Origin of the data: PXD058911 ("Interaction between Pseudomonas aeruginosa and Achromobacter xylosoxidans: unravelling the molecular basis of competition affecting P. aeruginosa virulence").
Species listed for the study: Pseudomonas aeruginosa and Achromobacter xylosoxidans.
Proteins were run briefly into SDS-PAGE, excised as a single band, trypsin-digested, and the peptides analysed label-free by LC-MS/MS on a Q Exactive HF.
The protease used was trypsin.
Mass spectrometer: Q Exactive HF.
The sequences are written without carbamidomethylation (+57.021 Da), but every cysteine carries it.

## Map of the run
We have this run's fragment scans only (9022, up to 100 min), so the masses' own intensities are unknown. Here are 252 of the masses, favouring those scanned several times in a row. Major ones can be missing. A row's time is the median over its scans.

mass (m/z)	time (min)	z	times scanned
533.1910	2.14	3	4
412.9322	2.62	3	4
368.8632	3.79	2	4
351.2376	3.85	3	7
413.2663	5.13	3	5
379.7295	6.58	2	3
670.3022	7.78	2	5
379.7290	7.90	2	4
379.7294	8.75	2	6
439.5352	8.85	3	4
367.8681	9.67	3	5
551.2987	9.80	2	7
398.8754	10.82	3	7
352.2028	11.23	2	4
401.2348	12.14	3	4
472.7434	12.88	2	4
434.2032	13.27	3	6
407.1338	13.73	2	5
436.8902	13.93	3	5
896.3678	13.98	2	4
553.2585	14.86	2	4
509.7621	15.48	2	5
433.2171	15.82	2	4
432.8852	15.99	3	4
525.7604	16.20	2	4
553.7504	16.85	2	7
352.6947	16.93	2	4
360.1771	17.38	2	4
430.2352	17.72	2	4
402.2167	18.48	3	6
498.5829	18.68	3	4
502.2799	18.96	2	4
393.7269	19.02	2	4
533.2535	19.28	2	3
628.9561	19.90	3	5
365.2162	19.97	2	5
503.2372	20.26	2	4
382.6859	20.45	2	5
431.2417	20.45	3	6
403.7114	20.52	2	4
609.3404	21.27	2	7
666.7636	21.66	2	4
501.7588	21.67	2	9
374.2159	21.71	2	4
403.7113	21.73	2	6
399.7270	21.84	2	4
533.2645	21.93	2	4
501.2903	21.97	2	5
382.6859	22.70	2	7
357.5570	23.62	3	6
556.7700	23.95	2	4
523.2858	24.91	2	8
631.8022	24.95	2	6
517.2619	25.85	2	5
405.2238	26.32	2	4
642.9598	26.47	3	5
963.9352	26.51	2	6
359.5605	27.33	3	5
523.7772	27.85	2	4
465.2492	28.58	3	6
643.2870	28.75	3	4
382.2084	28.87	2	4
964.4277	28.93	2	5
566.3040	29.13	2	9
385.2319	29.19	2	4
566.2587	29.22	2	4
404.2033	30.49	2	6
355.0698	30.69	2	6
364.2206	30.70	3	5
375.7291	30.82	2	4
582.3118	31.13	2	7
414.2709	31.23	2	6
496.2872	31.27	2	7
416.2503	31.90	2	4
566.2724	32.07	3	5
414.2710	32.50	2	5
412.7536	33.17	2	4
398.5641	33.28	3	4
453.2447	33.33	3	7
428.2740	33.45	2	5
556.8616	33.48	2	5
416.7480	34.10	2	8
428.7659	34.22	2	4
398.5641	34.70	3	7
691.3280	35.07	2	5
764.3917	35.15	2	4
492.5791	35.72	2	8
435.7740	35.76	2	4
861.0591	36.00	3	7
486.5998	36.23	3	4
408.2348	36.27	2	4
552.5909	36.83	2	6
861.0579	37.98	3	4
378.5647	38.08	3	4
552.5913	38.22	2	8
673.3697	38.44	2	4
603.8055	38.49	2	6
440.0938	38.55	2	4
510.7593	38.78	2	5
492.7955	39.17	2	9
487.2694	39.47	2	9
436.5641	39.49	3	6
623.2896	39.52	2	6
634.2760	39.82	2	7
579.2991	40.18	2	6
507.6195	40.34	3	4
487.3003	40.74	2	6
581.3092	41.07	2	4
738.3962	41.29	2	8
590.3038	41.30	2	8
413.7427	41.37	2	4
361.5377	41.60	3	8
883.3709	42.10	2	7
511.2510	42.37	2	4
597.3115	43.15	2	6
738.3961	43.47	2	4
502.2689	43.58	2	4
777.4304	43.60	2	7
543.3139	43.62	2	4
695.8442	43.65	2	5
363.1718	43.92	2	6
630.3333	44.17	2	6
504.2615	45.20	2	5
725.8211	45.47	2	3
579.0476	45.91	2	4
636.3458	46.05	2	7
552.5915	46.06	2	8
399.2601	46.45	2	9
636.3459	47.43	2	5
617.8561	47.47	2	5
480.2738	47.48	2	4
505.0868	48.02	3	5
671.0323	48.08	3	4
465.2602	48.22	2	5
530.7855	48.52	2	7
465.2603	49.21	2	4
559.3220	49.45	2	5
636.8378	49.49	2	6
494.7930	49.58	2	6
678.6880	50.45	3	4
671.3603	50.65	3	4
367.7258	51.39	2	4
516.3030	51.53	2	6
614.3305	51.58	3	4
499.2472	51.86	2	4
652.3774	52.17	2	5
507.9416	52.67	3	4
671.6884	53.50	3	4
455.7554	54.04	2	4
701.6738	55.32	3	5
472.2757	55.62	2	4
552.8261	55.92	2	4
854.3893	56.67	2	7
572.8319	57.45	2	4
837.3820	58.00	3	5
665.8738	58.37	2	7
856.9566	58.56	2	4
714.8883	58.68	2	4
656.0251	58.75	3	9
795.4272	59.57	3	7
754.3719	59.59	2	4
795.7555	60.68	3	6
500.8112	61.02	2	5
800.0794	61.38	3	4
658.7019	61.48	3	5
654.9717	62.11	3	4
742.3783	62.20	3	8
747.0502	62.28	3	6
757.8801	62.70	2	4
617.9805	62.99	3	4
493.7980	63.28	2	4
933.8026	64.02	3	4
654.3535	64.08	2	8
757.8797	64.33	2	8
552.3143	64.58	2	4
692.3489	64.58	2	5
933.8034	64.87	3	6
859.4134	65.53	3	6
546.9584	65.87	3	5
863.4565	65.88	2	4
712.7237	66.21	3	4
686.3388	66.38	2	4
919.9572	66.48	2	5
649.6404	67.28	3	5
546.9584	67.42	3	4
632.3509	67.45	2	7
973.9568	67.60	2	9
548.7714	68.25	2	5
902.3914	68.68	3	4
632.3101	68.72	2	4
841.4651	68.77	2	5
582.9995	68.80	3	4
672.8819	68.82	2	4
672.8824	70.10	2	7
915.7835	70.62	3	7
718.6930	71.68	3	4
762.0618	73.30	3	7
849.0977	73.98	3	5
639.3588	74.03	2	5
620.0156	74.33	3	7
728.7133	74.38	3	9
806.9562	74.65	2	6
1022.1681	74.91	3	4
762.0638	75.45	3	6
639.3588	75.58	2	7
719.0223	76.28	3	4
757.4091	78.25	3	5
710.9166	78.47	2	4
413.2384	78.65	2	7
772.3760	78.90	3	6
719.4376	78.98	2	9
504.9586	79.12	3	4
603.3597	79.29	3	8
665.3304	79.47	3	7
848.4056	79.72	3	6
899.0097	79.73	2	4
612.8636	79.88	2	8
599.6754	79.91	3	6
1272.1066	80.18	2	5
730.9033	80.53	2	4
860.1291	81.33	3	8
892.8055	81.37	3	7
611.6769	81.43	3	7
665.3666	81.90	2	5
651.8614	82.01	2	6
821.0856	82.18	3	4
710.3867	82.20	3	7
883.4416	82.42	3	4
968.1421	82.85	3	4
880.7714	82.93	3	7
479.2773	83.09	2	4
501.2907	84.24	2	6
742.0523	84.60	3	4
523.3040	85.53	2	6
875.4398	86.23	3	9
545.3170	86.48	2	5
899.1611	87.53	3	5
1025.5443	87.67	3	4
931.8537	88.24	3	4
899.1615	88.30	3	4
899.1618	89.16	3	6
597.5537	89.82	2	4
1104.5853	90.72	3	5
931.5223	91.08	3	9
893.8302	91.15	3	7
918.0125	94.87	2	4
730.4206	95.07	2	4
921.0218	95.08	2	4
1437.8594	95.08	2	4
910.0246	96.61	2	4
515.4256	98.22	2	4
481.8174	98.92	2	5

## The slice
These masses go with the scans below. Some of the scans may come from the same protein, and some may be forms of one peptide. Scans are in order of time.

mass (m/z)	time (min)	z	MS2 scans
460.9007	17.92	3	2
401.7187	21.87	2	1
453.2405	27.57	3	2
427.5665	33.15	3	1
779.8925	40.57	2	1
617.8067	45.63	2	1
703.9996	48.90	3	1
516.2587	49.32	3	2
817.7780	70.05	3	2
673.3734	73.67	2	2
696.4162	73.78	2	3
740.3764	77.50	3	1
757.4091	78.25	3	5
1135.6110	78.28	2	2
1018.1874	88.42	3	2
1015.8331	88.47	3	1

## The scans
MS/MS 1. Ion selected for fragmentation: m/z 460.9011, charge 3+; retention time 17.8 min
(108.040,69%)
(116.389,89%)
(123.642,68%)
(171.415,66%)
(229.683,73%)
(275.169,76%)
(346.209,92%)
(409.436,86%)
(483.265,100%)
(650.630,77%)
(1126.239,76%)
Proposed peptides:
#1 DNENQAIIHAQK (confidence 0.90)
Protein: PepD (pepD, O50280, Pseudomonas aeruginosa)
Ion assignments:
(108.040,69%) <?>
(116.389,89%) <?>
(123.642,68%) <?>
(171.415,66%) <?>
(229.683,73%) <?>
(275.169,76%) <y2>
(346.209,92%) <y3>
(409.436,86%) <?>
(483.265,100%) <y4>
(650.630,77%) <?>
(1126.239,76%) <?>

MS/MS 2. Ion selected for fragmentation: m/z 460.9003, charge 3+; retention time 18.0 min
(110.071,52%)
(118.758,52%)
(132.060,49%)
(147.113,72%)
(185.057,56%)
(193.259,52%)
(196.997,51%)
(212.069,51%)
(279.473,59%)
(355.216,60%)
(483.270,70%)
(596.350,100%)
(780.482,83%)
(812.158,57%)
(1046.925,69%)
Proposed peptides:
#1 DNENQAIIHAQK (confidence 0.90)
Protein: PepD (pepD, O50280, Pseudomonas aeruginosa)
Ion assignments:
(110.071,52%) <immonium H>
(118.758,52%) <?>
(132.060,49%) <?>
(147.113,72%) <y1>
(185.057,56%) <?>
(193.259,52%) <?>
(196.997,51%) <?>
(212.069,51%) <b2-H2O>
(279.473,59%) <?>
(355.216,60%) <y6^2+>
(483.270,70%) <y4>
(596.350,100%) <y5>
(780.482,83%) <y7>
(812.158,57%) <?>
(1046.925,69%) <?>

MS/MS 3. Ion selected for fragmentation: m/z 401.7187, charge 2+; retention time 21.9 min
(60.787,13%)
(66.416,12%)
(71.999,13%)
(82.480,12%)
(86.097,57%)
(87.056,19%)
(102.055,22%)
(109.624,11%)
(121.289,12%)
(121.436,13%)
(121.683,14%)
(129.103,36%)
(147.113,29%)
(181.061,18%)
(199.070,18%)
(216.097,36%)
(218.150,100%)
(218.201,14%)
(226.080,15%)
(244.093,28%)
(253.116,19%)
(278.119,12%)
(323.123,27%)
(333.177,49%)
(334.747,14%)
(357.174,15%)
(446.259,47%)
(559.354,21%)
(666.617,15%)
Proposed peptides:
#1 NELIDAK (confidence 0.80)
Protein: PepD (pepD, O50280, Pseudomonas aeruginosa), if the peptide is right
Ion assignments:
(60.787,13%) <?>
(66.416,12%) <?>
(71.999,13%) <?>
(82.480,12%) <?>
(86.097,57%) <immonium L/I>
(87.056,19%) <a1>
(102.055,22%) <immonium E>
(109.624,11%) <?>
(121.289,12%) <?>
(121.436,13%) <?>
(121.683,14%) <?>
(129.103,36%) <y1-H2O>
(147.113,29%) <y1>
(181.061,18%) <?>
(199.070,18%) <?>
(216.097,36%) <a2>
(218.150,100%) <y2>
(218.201,14%) <?>
(226.080,15%) <b2-H2O>
(244.093,28%) <b2>
(253.116,19%) <?>
(278.119,12%) <?>
(323.123,27%) <?>
(333.177,49%) <y3>
(334.747,14%) <?>
(357.174,15%) <b3>
(446.259,47%) <y4>
(559.354,21%) <?>
(666.617,15%) <?>

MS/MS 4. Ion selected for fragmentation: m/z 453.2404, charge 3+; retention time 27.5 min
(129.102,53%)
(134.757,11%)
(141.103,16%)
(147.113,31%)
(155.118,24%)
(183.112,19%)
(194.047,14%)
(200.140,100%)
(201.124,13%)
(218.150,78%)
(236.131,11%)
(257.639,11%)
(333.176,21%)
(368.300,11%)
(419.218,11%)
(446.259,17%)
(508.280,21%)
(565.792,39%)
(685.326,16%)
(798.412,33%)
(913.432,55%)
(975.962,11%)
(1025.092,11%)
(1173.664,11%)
Proposed peptides:
#1 NIDGRNELIDAK (confidence 0.98)
Protein: PepD (pepD, O50280, Pseudomonas aeruginosa)
Ion assignments:
(129.102,53%) <y1-H2O>
(134.757,11%) <?>
(141.103,16%) <?>
(147.113,31%) <y1>
(155.118,24%) <?>
(183.112,19%) <?>
(194.047,14%) <?>
(200.140,100%) <a2>
(201.124,13%) <y2-NH3>
(218.150,78%) <y2>
(236.131,11%) <?>
(257.639,11%) <?>
(333.176,21%) <y3>
(368.300,11%) <?>
(419.218,11%) <?>
(446.259,17%) <y4>
(508.280,21%) <y9^2+>
(565.792,39%) <y10^2+>
(685.326,16%) <?>
(798.412,33%) <?>
(913.432,55%) <?>
(975.962,11%) <?>
(1025.092,11%) <?>
(1173.664,11%) <?>

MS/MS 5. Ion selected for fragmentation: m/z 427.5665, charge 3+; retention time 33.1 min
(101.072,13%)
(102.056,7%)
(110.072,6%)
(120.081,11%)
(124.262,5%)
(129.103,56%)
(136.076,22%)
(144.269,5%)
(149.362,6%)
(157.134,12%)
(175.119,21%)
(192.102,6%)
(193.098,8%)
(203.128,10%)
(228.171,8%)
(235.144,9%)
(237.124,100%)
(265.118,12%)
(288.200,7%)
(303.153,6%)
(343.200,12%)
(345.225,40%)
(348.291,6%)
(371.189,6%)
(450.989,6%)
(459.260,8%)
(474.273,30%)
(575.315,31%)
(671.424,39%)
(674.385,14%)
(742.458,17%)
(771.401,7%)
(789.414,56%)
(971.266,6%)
Proposed peptides:
#1 TYVKDVTEGLR (confidence 0.99)
Protein: Putative prophage major tail sheath protein (gpFI, Q02TE1, Pseudomonas aeruginosa)
Ion assignments:
(101.072,13%) <?>
(102.056,7%) <immonium E>
(110.072,6%) <?>
(120.081,11%) <?>
(124.262,5%) <?>
(129.103,56%) <?>
(136.076,22%) <immonium Y>
(144.269,5%) <?>
(149.362,6%) <?>
(157.134,12%) <?>
(175.119,21%) <y1>
(192.102,6%) <?>
(193.098,8%) <?>
(203.128,10%) <?>
(228.171,8%) <internal-VK>
(235.144,9%) <?>
(237.124,100%) <a2>
(265.118,12%) <b2>
(288.200,7%) <y2>
(303.153,6%) <?>
(343.200,12%) <internal-VKD>
(345.225,40%) <y3>
(348.291,6%) <?>
(371.189,6%) <?>
(450.989,6%) <?>
(459.260,8%) <y8^2+>
(474.273,30%) <y4>
(575.315,31%) <y5>
(671.424,39%) <?>
(674.385,14%) <y6>
(742.458,17%) <?>
(771.401,7%) <y7-H2O>
(789.414,56%) <y7>
(971.266,6%) <?>

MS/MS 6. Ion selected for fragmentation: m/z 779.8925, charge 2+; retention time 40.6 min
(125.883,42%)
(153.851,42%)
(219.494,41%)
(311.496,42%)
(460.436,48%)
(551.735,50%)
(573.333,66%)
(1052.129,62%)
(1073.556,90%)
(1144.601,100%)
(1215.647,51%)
Proposed peptides:
#1 NASAAASGGLADSPLTR (confidence 0.90)
Protein: Phasin domain-containing protein (BIZ92_11095, A0A1R1JQ76, Alcaligenes xylosoxydans)
Ion assignments:
(125.883,42%) <?>
(153.851,42%) <?>
(219.494,41%) <?>
(311.496,42%) <?>
(460.436,48%) <?>
(551.735,50%) <?>
(573.333,66%) <y5>
(1052.129,62%) <?>
(1073.556,90%) <y11>
(1144.601,100%) <y12>
(1215.647,51%) <y13>

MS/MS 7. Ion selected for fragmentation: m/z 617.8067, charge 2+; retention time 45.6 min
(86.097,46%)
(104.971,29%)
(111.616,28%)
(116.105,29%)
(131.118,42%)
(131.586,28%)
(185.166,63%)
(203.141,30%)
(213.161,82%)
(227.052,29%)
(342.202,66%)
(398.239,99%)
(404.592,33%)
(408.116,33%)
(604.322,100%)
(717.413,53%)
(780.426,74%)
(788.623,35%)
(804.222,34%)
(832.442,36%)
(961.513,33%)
Proposed peptides:
#1 LSDSDLAWATR (confidence 0.80)
Protein: Type II secretion system protein GspF (gspF, A0A0X8NVT2, Alcaligenes xylosoxydans), if the peptide is right
Ion assignments:
(86.097,46%) <immonium L/I>
(104.971,29%) <?>
(111.616,28%) <?>
(116.105,29%) <?>
(131.118,42%) <?>
(131.586,28%) <?>
(185.166,63%) <?>
(203.141,30%) <?>
(213.161,82%) <?>
(227.052,29%) <?>
(342.202,66%) <?>
(398.239,99%) <?>
(404.592,33%) <?>
(408.116,33%) <?>
(604.322,100%) <y5>
(717.413,53%) <y6>
(780.426,74%) <?>
(788.623,35%) <?>
(804.222,34%) <?>
(832.442,36%) <y7>
(961.513,33%) <?>

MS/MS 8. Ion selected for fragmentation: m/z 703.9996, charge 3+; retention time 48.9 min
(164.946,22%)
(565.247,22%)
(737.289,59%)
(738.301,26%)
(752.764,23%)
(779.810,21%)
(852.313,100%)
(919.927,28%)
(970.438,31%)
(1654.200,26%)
Proposed peptides:
#1 GITGTSRPVEFLDGDETCR (confidence 0.90)
Protein: Putative prophage major tail sheath protein (gpFI, Q02TE1, Pseudomonas aeruginosa)
Ion assignments:
(164.946,22%) <?>
(565.247,22%) <y4>
(737.289,59%) <y6>
(738.301,26%) <?>
(752.764,23%) <?>
(779.810,21%) <?>
(852.313,100%) <y7>
(919.927,28%) <y16^2+>
(970.438,31%) <y17^2+>
(1654.200,26%) <?>

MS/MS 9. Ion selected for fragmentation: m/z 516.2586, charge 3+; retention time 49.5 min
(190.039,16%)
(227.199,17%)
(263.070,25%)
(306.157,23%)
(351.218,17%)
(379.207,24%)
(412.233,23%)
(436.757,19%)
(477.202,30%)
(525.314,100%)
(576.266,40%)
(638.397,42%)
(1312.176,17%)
Proposed peptides:
#1 TM(ox)DLVM(ox)DAILAGHK (confidence 0.90)
Protein: Putative prophage major tail sheath protein (gpFI, Q02TE1, Pseudomonas aeruginosa)
Ion assignments:
(190.039,16%) <?>
(227.199,17%) <?>
(263.070,25%) <internal-M(ox)D>
(306.157,23%) <?>
(351.218,17%) <?>
(379.207,24%) <internal-LAGH>
(412.233,23%) <y4>
(436.757,19%) <?>
(477.202,30%) <b4>
(525.314,100%) <y5>
(576.266,40%) <b5>
(638.397,42%) <y6>
(1312.176,17%) <?>

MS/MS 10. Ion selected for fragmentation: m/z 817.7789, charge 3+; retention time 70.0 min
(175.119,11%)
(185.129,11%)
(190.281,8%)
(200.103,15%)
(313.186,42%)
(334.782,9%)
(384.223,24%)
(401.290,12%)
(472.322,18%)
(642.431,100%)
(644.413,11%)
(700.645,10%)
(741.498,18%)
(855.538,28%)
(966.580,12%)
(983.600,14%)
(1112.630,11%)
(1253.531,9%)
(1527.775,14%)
Proposed peptides:
#1 ALQAIEGLKGDNEEQNVGIALLR (confidence 0.99)
Protein: Chaperonin GroEL (groEL, P30718, Pseudomonas aeruginosa)
Ion assignments:
(175.119,11%) <y1>
(185.129,11%) <b2>
(190.281,8%) <?>
(200.103,15%) <internal-QA>
(313.186,42%) <b3>
(334.782,9%) <?>
(384.223,24%) <b4>
(401.290,12%) <y3>
(472.322,18%) <y4>
(642.431,100%) <y6>
(644.413,11%) <?>
(700.645,10%) <?>
(741.498,18%) <y7>
(855.538,28%) <y8>
(966.580,12%) <y9-NH3>
(983.600,14%) <y9>
(1112.630,11%) <y10>
(1253.531,9%) <?>
(1527.775,14%) <y14>

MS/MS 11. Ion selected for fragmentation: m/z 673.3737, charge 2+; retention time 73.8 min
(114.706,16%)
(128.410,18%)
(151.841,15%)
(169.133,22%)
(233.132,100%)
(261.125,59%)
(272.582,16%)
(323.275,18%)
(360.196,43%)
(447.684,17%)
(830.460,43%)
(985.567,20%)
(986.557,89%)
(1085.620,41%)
Proposed peptides:
#1 M(ox)LVGVN(deam)VLADAVK (confidence 0.75)
Protein: Chaperonin GroEL (groEL, P30718, Pseudomonas aeruginosa), if the peptide is right
Ion assignments:
(114.706,16%) <?>
(128.410,18%) <?>
(151.841,15%) <?>
(169.133,22%) <?>
(233.132,100%) <a2>
(261.125,59%) <b2>
(272.582,16%) <?>
(323.275,18%) <?>
(360.196,43%) <b3>
(447.684,17%) <?>
(830.460,43%) <y8>
(985.567,20%) <?>
(986.557,89%) <y10>
(1085.620,41%) <y11>

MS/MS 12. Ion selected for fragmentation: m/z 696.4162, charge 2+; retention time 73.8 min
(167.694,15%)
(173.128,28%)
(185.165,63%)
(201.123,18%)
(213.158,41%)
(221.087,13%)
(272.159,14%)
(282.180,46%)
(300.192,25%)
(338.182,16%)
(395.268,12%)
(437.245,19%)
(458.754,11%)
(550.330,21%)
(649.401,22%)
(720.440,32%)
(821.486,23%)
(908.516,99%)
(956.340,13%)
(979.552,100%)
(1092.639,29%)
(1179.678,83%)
Proposed peptides:
#1 VLSLASTAVLVYR (confidence 0.99)
Protein: Universal stress protein (AL504_14925, A0A0D6FXC9, Alcaligenes xylosoxydans)
Ion assignments:
(167.694,15%) <?>
(173.128,28%) <internal-LS-CO>
(185.165,63%) <a2>
(201.123,18%) <internal-LS>
(213.158,41%) <b2>
(221.087,13%) <?>
(272.159,14%) <internal-SLA>
(282.180,46%) <b3-H2O>
(300.192,25%) <b3>
(338.182,16%) <y2>
(395.268,12%) <b4-H2O>
(437.245,19%) <y3>
(458.754,11%) <?>
(550.330,21%) <y4>
(649.401,22%) <y5>
(720.440,32%) <y6>
(821.486,23%) <y7>
(908.516,99%) <y8>
(956.340,13%) <?>
(979.552,100%) <y9>
(1092.639,29%) <y10>
(1179.678,83%) <y11>

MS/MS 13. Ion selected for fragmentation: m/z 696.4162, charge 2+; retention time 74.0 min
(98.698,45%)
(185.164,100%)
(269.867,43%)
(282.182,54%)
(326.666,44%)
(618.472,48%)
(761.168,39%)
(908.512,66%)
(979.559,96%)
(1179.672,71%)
Same precursor as scan 12 and at about the same time. Shared peaks include scan 12's y8, y9 and y11.
Proposed peptides:
#1 VLSLASTAVLVYR (confidence 0.90)
Protein: Universal stress protein (AL504_14925, A0A0D6FXC9, Alcaligenes xylosoxydans)
Ion assignments:
(98.698,45%) <?>
(185.164,100%) <a2>
(269.867,43%) <?>
(282.182,54%) <b3-H2O>
(326.666,44%) <?>
(618.472,48%) <?>
(761.168,39%) <?>
(908.512,66%) <y8>
(979.559,96%) <y9>
(1179.672,71%) <y11>

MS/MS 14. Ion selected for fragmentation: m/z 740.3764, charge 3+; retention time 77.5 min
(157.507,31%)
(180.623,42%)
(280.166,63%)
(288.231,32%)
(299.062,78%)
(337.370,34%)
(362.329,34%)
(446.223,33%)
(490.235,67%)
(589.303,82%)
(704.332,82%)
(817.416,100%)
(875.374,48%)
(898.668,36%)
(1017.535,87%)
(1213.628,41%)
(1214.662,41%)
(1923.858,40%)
Proposed peptides:
#1 IFTEEGESIPVTVLDVSNNR (confidence 0.90)
Protein: Large ribosomal subunit protein uL3 (rplC, A0A0D6IW89, Alcaligenes xylosoxydans)
Ion assignments:
(157.507,31%) <?>
(180.623,42%) <?>
(280.166,63%) <?>
(288.231,32%) <?>
(299.062,78%) <?>
(337.370,34%) <?>
(362.329,34%) <?>
(446.223,33%) <?>
(490.235,67%) <y4>
(589.303,82%) <y5>
(704.332,82%) <y6>
(817.416,100%) <y7>
(875.374,48%) <b8-H2O>
(898.668,36%) <?>
(1017.535,87%) <y9>
(1213.628,41%) <?>
(1214.662,41%) <?>
(1923.858,40%) <?>

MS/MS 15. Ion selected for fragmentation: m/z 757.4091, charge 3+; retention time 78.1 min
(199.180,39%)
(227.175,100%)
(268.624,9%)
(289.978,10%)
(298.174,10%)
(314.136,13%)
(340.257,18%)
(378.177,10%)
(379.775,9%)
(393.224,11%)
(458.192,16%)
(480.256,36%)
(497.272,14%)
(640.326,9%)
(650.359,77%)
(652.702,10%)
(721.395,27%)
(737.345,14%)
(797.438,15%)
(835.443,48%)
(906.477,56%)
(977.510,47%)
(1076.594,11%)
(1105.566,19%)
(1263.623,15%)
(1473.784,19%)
Proposed peptides:
#1 ILIPTDGSPLSAQAANAGISFAR (confidence 0.99)
Protein: Universal stress protein (AL504_14925, A0A0D6FXC9, Alcaligenes xylosoxydans)
Ion assignments:
(199.180,39%) <a2>
(227.175,100%) <b2>
(268.624,9%) <?>
(289.978,10%) <?>
(298.174,10%) <internal-SPL>
(314.136,13%) <internal-PTD>
(340.257,18%) <b3>
(378.177,10%) <?>
(379.775,9%) <?>
(393.224,11%) <y3>
(458.192,16%) <?>
(480.256,36%) <y4>
(497.272,14%) <internal-PLSAQ>
(640.326,9%) <?>
(650.359,77%) <y6>
(652.702,10%) <?>
(721.395,27%) <y7>
(737.345,14%) <?>
(797.438,15%) <b8>
(835.443,48%) <y8>
(906.477,56%) <y9>
(977.510,47%) <y10>
(1076.594,11%) <b11-H2O>
(1105.566,19%) <y11>
(1263.623,15%) <y13>
(1473.784,19%) <y15>

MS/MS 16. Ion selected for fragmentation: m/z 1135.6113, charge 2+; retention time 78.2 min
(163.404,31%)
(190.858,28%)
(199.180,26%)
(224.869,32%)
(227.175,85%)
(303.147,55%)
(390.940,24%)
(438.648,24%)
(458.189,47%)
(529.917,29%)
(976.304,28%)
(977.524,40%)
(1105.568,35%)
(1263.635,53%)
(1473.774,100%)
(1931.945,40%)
Same neutral mass as scan 15, in a different charge state and at about the same time. Shared peaks include scan 15's b2, y10, y11, y13 and y15.
Proposed peptides:
#1 ILIPTDGSPLSAQAANAGISFAR (confidence 0.60)
Protein: Universal stress protein (AL504_14925, A0A0D6FXC9, Alcaligenes xylosoxydans), if the peptide is right
Ion assignments:
(163.404,31%) <?>
(190.858,28%) <?>
(199.180,26%) <a2>
(224.869,32%) <?>
(227.175,85%) <b2>
(303.147,55%) <?>
(390.940,24%) <?>
(438.648,24%) <?>
(458.189,47%) <internal-PTDGS>
(529.917,29%) <?>
(976.304,28%) <?>
(977.524,40%) <y10>
(1105.568,35%) <y11>
(1263.635,53%) <y13>
(1473.774,100%) <y15>
(1931.945,40%) <?>

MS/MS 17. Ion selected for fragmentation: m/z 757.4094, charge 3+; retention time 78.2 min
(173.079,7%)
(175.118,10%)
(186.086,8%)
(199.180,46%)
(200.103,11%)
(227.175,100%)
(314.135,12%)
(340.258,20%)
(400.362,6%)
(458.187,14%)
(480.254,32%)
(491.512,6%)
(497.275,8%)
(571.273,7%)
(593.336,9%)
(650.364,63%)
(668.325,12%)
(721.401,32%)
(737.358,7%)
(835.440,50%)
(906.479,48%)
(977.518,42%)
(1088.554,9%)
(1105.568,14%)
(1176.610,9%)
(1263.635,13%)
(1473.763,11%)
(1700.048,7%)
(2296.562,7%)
The same precursor as scan 15 and at about the same time. Shared peaks include scan 15's y6, y7, y8, y9, y10, y11, y13 and y15.
Proposed peptides:
#1 ILIPTDGSPLSAQAANAGISFAR (confidence 0.99)
Protein: Universal stress protein (AL504_14925, A0A0D6FXC9, Alcaligenes xylosoxydans)
Ion assignments:
(173.079,7%) <?>
(175.118,10%) <y1>
(186.086,8%) <internal-AN>
(199.180,46%) <a2>
(200.103,11%) <internal-AQ>
(227.175,100%) <b2>
(314.135,12%) <internal-PTD>
(340.258,20%) <b3>
(400.362,6%) <?>
(458.187,14%) <internal-PTDGS>
(480.254,32%) <y4>
(491.512,6%) <?>
(497.275,8%) <?>
(571.273,7%) <?>
(593.336,9%) <y5>
(650.364,63%) <y6>
(668.325,12%) <?>
(721.401,32%) <y7>
(737.358,7%) <?>
(835.440,50%) <y8>
(906.479,48%) <y9>
(977.518,42%) <y10>
(1088.554,9%) <y11-NH3>
(1105.568,14%) <y11>
(1176.610,9%) <y12>
(1263.635,13%) <y13>
(1473.763,11%) <y15>
(1700.048,7%) <?>
(2296.562,7%) <?>

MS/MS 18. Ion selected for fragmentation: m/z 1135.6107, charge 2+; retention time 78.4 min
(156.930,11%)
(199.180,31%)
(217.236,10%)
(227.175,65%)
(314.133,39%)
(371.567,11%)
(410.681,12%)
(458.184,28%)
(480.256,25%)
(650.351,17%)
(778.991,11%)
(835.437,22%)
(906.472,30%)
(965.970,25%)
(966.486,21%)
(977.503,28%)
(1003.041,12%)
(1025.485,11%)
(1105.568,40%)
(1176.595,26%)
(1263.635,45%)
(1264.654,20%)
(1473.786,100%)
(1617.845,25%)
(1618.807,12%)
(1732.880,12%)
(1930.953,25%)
Same neutral mass as scan 17, at another charge and at about the same time. Recurring here: scan 17's y6, y8, y9, y10, y11, y12, y13 and y15.
Proposed peptides:
#1 ILIPTDGSPLSAQAANAGISFAR (confidence 0.99)
Protein: Universal stress protein (AL504_14925, A0A0D6FXC9, Alcaligenes xylosoxydans)
Ion assignments:
(156.930,11%) <?>
(199.180,31%) <a2>
(217.236,10%) <?>
(227.175,65%) <b2>
(314.133,39%) <internal-PTD>
(371.567,11%) <?>
(410.681,12%) <?>
(458.184,28%) <internal-PTDGS>
(480.256,25%) <y4>
(650.351,17%) <y6>
(778.991,11%) <?>
(835.437,22%) <y8>
(906.472,30%) <y9>
(965.970,25%) <y20^2+>
(966.486,21%) <?>
(977.503,28%) <y10>
(1003.041,12%) <?>
(1025.485,11%) <?>
(1105.568,40%) <y11>
(1176.595,26%) <y12>
(1263.635,45%) <y13>
(1264.654,20%) <?>
(1473.786,100%) <y15>
(1617.845,25%) <y17>
(1618.807,12%) <?>
(1732.880,12%) <y18>
(1930.953,25%) <y20>

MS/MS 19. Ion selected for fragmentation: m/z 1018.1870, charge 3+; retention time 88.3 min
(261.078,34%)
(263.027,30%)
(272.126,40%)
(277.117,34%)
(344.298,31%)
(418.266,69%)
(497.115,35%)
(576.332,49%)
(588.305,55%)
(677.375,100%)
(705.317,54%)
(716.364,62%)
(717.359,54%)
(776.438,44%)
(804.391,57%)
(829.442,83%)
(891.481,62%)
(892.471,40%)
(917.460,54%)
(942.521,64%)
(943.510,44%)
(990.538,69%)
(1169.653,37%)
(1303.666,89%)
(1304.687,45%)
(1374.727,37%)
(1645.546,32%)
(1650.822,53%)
Proposed peptides:
#1 AAEFSAGAVIAVESVFEAGQQVDVTGTTIGK (confidence 0.75)
#2 AAEFAAGSVIAVESVFEAGQQVDVTGTTIGK (confidence 0.15)
Protein: Large ribosomal subunit protein uL3 (rplC, A0A0D6IW89, Alcaligenes xylosoxydans), if the peptide is right
Ion assignments for the leading candidate:
(261.078,34%) <?>
(263.027,30%) <?>
(272.126,40%) <b3>
(277.117,34%) <internal-EF>
(344.298,31%) <?>
(418.266,69%) <y4>
(497.115,35%) <?>
(576.332,49%) <y6>
(588.305,55%) <?>
(677.375,100%) <y7>
(705.317,54%) <b8>
(716.364,62%) <?>
(717.359,54%) <?>
(776.438,44%) <y8>
(804.391,57%) <b9>
(829.442,83%) <?>
(891.481,62%) <y9>
(892.471,40%) <?>
(917.460,54%) <b10>
(942.521,64%) <?>
(943.510,44%) <?>
(990.538,69%) <y10>
(1169.653,37%) <?>
(1303.666,89%) <b14>
(1304.687,45%) <?>
(1374.727,37%) <y14>
(1645.546,32%) <?>
(1650.822,53%) <y16>

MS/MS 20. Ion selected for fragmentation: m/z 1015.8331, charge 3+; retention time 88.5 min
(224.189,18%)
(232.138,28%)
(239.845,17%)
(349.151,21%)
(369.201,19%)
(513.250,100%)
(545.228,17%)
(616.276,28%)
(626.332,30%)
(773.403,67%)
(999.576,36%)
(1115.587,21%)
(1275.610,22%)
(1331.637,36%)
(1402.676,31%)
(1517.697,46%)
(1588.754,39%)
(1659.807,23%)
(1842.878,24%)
Proposed peptides:
#1 AVSNFNVADGIVQAAADAGCDLIFIGSHGR (confidence 0.90)
Protein: Universal stress protein (AL504_14925, A0A0D6FXC9, Alcaligenes xylosoxydans)
Ion assignments:
(224.189,18%) <?>
(232.138,28%) <y2>
(239.845,17%) <?>
(349.151,21%) <internal-SNF>
(369.201,19%) <y3>
(513.250,100%) <y5>
(545.228,17%) <?>
(616.276,28%) <b6-NH3>
(626.332,30%) <y6>
(773.403,67%) <y7>
(999.576,36%) <y9>
(1115.587,21%) <?>
(1275.610,22%) <?>
(1331.637,36%) <y12>
(1402.676,31%) <y13>
(1517.697,46%) <y14>
(1588.754,39%) <y15>
(1659.807,23%) <y16>
(1842.878,24%) <?>

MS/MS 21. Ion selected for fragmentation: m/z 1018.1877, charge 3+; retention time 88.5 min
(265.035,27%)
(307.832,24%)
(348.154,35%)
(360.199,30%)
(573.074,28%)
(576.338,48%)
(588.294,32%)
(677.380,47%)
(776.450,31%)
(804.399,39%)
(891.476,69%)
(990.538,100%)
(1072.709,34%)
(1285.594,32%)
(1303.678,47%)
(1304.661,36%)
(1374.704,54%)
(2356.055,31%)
Proposed peptides:
#1 AAEFSAGAVIAVESVFEAGQQVDVTGTTIGK (confidence 0.50)
#2 AAEFAAGSVIAVESVFEAGQQVDVTGTTIGK (confidence 0.35)
Protein: Large ribosomal subunit protein uL3 (rplC, A0A0D6IW89, Alcaligenes xylosoxydans), if the peptide is right
Ion assignments for the leading candidate:
(265.035,27%) <?>
(307.832,24%) <?>
(348.154,35%) <internal-AEF>
(360.199,30%) <?>
(573.074,28%) <?>
(576.338,48%) <y6>
(588.294,32%) <?>
(677.380,47%) <y7>
(776.450,31%) <y8>
(804.399,39%) <b9>
(891.476,69%) <y9>
(990.538,100%) <y10>
(1072.709,34%) <?>
(1285.594,32%) <?>
(1303.678,47%) <b14>
(1304.661,36%) <?>
(1374.704,54%) <y14>
(2356.055,31%) <?>

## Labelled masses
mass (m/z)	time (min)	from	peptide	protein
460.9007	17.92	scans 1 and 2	DNENQAIIHAQK	pepD
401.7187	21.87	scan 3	NELIDAK (uncertain)	pepD, if the peptide is right
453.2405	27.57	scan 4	NIDGRNELIDAK	pepD
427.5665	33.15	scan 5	TYVKDVTEGLR	gpFI
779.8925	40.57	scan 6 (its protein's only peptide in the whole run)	NASAAASGGLADSPLTR	Phasin domain-containing protein (A0A1R1JQ76) (rests on one peptide)
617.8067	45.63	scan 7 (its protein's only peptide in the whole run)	LSDSDLAWATR (uncertain)	gspF, if the peptide is right (rests on one peptide)
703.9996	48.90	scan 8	GITGTSRPVEFLDGDETCR	gpFI
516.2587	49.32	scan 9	TM(ox)DLVM(ox)DAILAGHK	gpFI
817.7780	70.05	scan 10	ALQAIEGLKGDNEEQNVGIALLR	groEL
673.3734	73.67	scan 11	M(ox)LVGVN(deam)VLADAVK (uncertain)	groEL, if the peptide is right
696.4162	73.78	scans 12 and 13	VLSLASTAVLVYR	Universal stress protein (A0A0D6FXC9)
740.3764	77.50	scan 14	IFTEEGESIPVTVLDVSNNR	rplC
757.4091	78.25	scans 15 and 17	ILIPTDGSPLSAQAANAGISFAR	Universal stress protein (A0A0D6FXC9)
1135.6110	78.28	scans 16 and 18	ILIPTDGSPLSAQAANAGISFAR	Universal stress protein (A0A0D6FXC9)
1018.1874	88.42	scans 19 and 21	AAEFSAGAVIAVESVFEAGQQVDVTGTTIGK (uncertain)	rplC, if the peptide is right
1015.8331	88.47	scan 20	AVSNFNVADGIVQAAADAGCDLIFIGSHGR	Universal stress protein (A0A0D6FXC9)

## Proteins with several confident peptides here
- Scans 1, 2 and 4: 2 peptides of PepD (pepD, O50280, Pseudomonas aeruginosa). These scans cover residues 96-107 and 158-169 of its 295 residues. Scan 3 may belong here too.
- Scans 5, 8 and 9: 3 peptides of Putative prophage major tail sheath protein (gpFI, Q02TE1, Pseudomonas aeruginosa). These scans cover residues 228-246, 286-299 and 309-319 of its 386 residues.
- Scans 12, 13, 15, 17, 18 and 20: 3 peptides of Universal stress protein (AL504_14925, A0A0D6FXC9, Alcaligenes xylosoxydans). These scans cover residues 5-27, 92-121 and 136-148 of its 154 residues. Scan 16 may belong here too.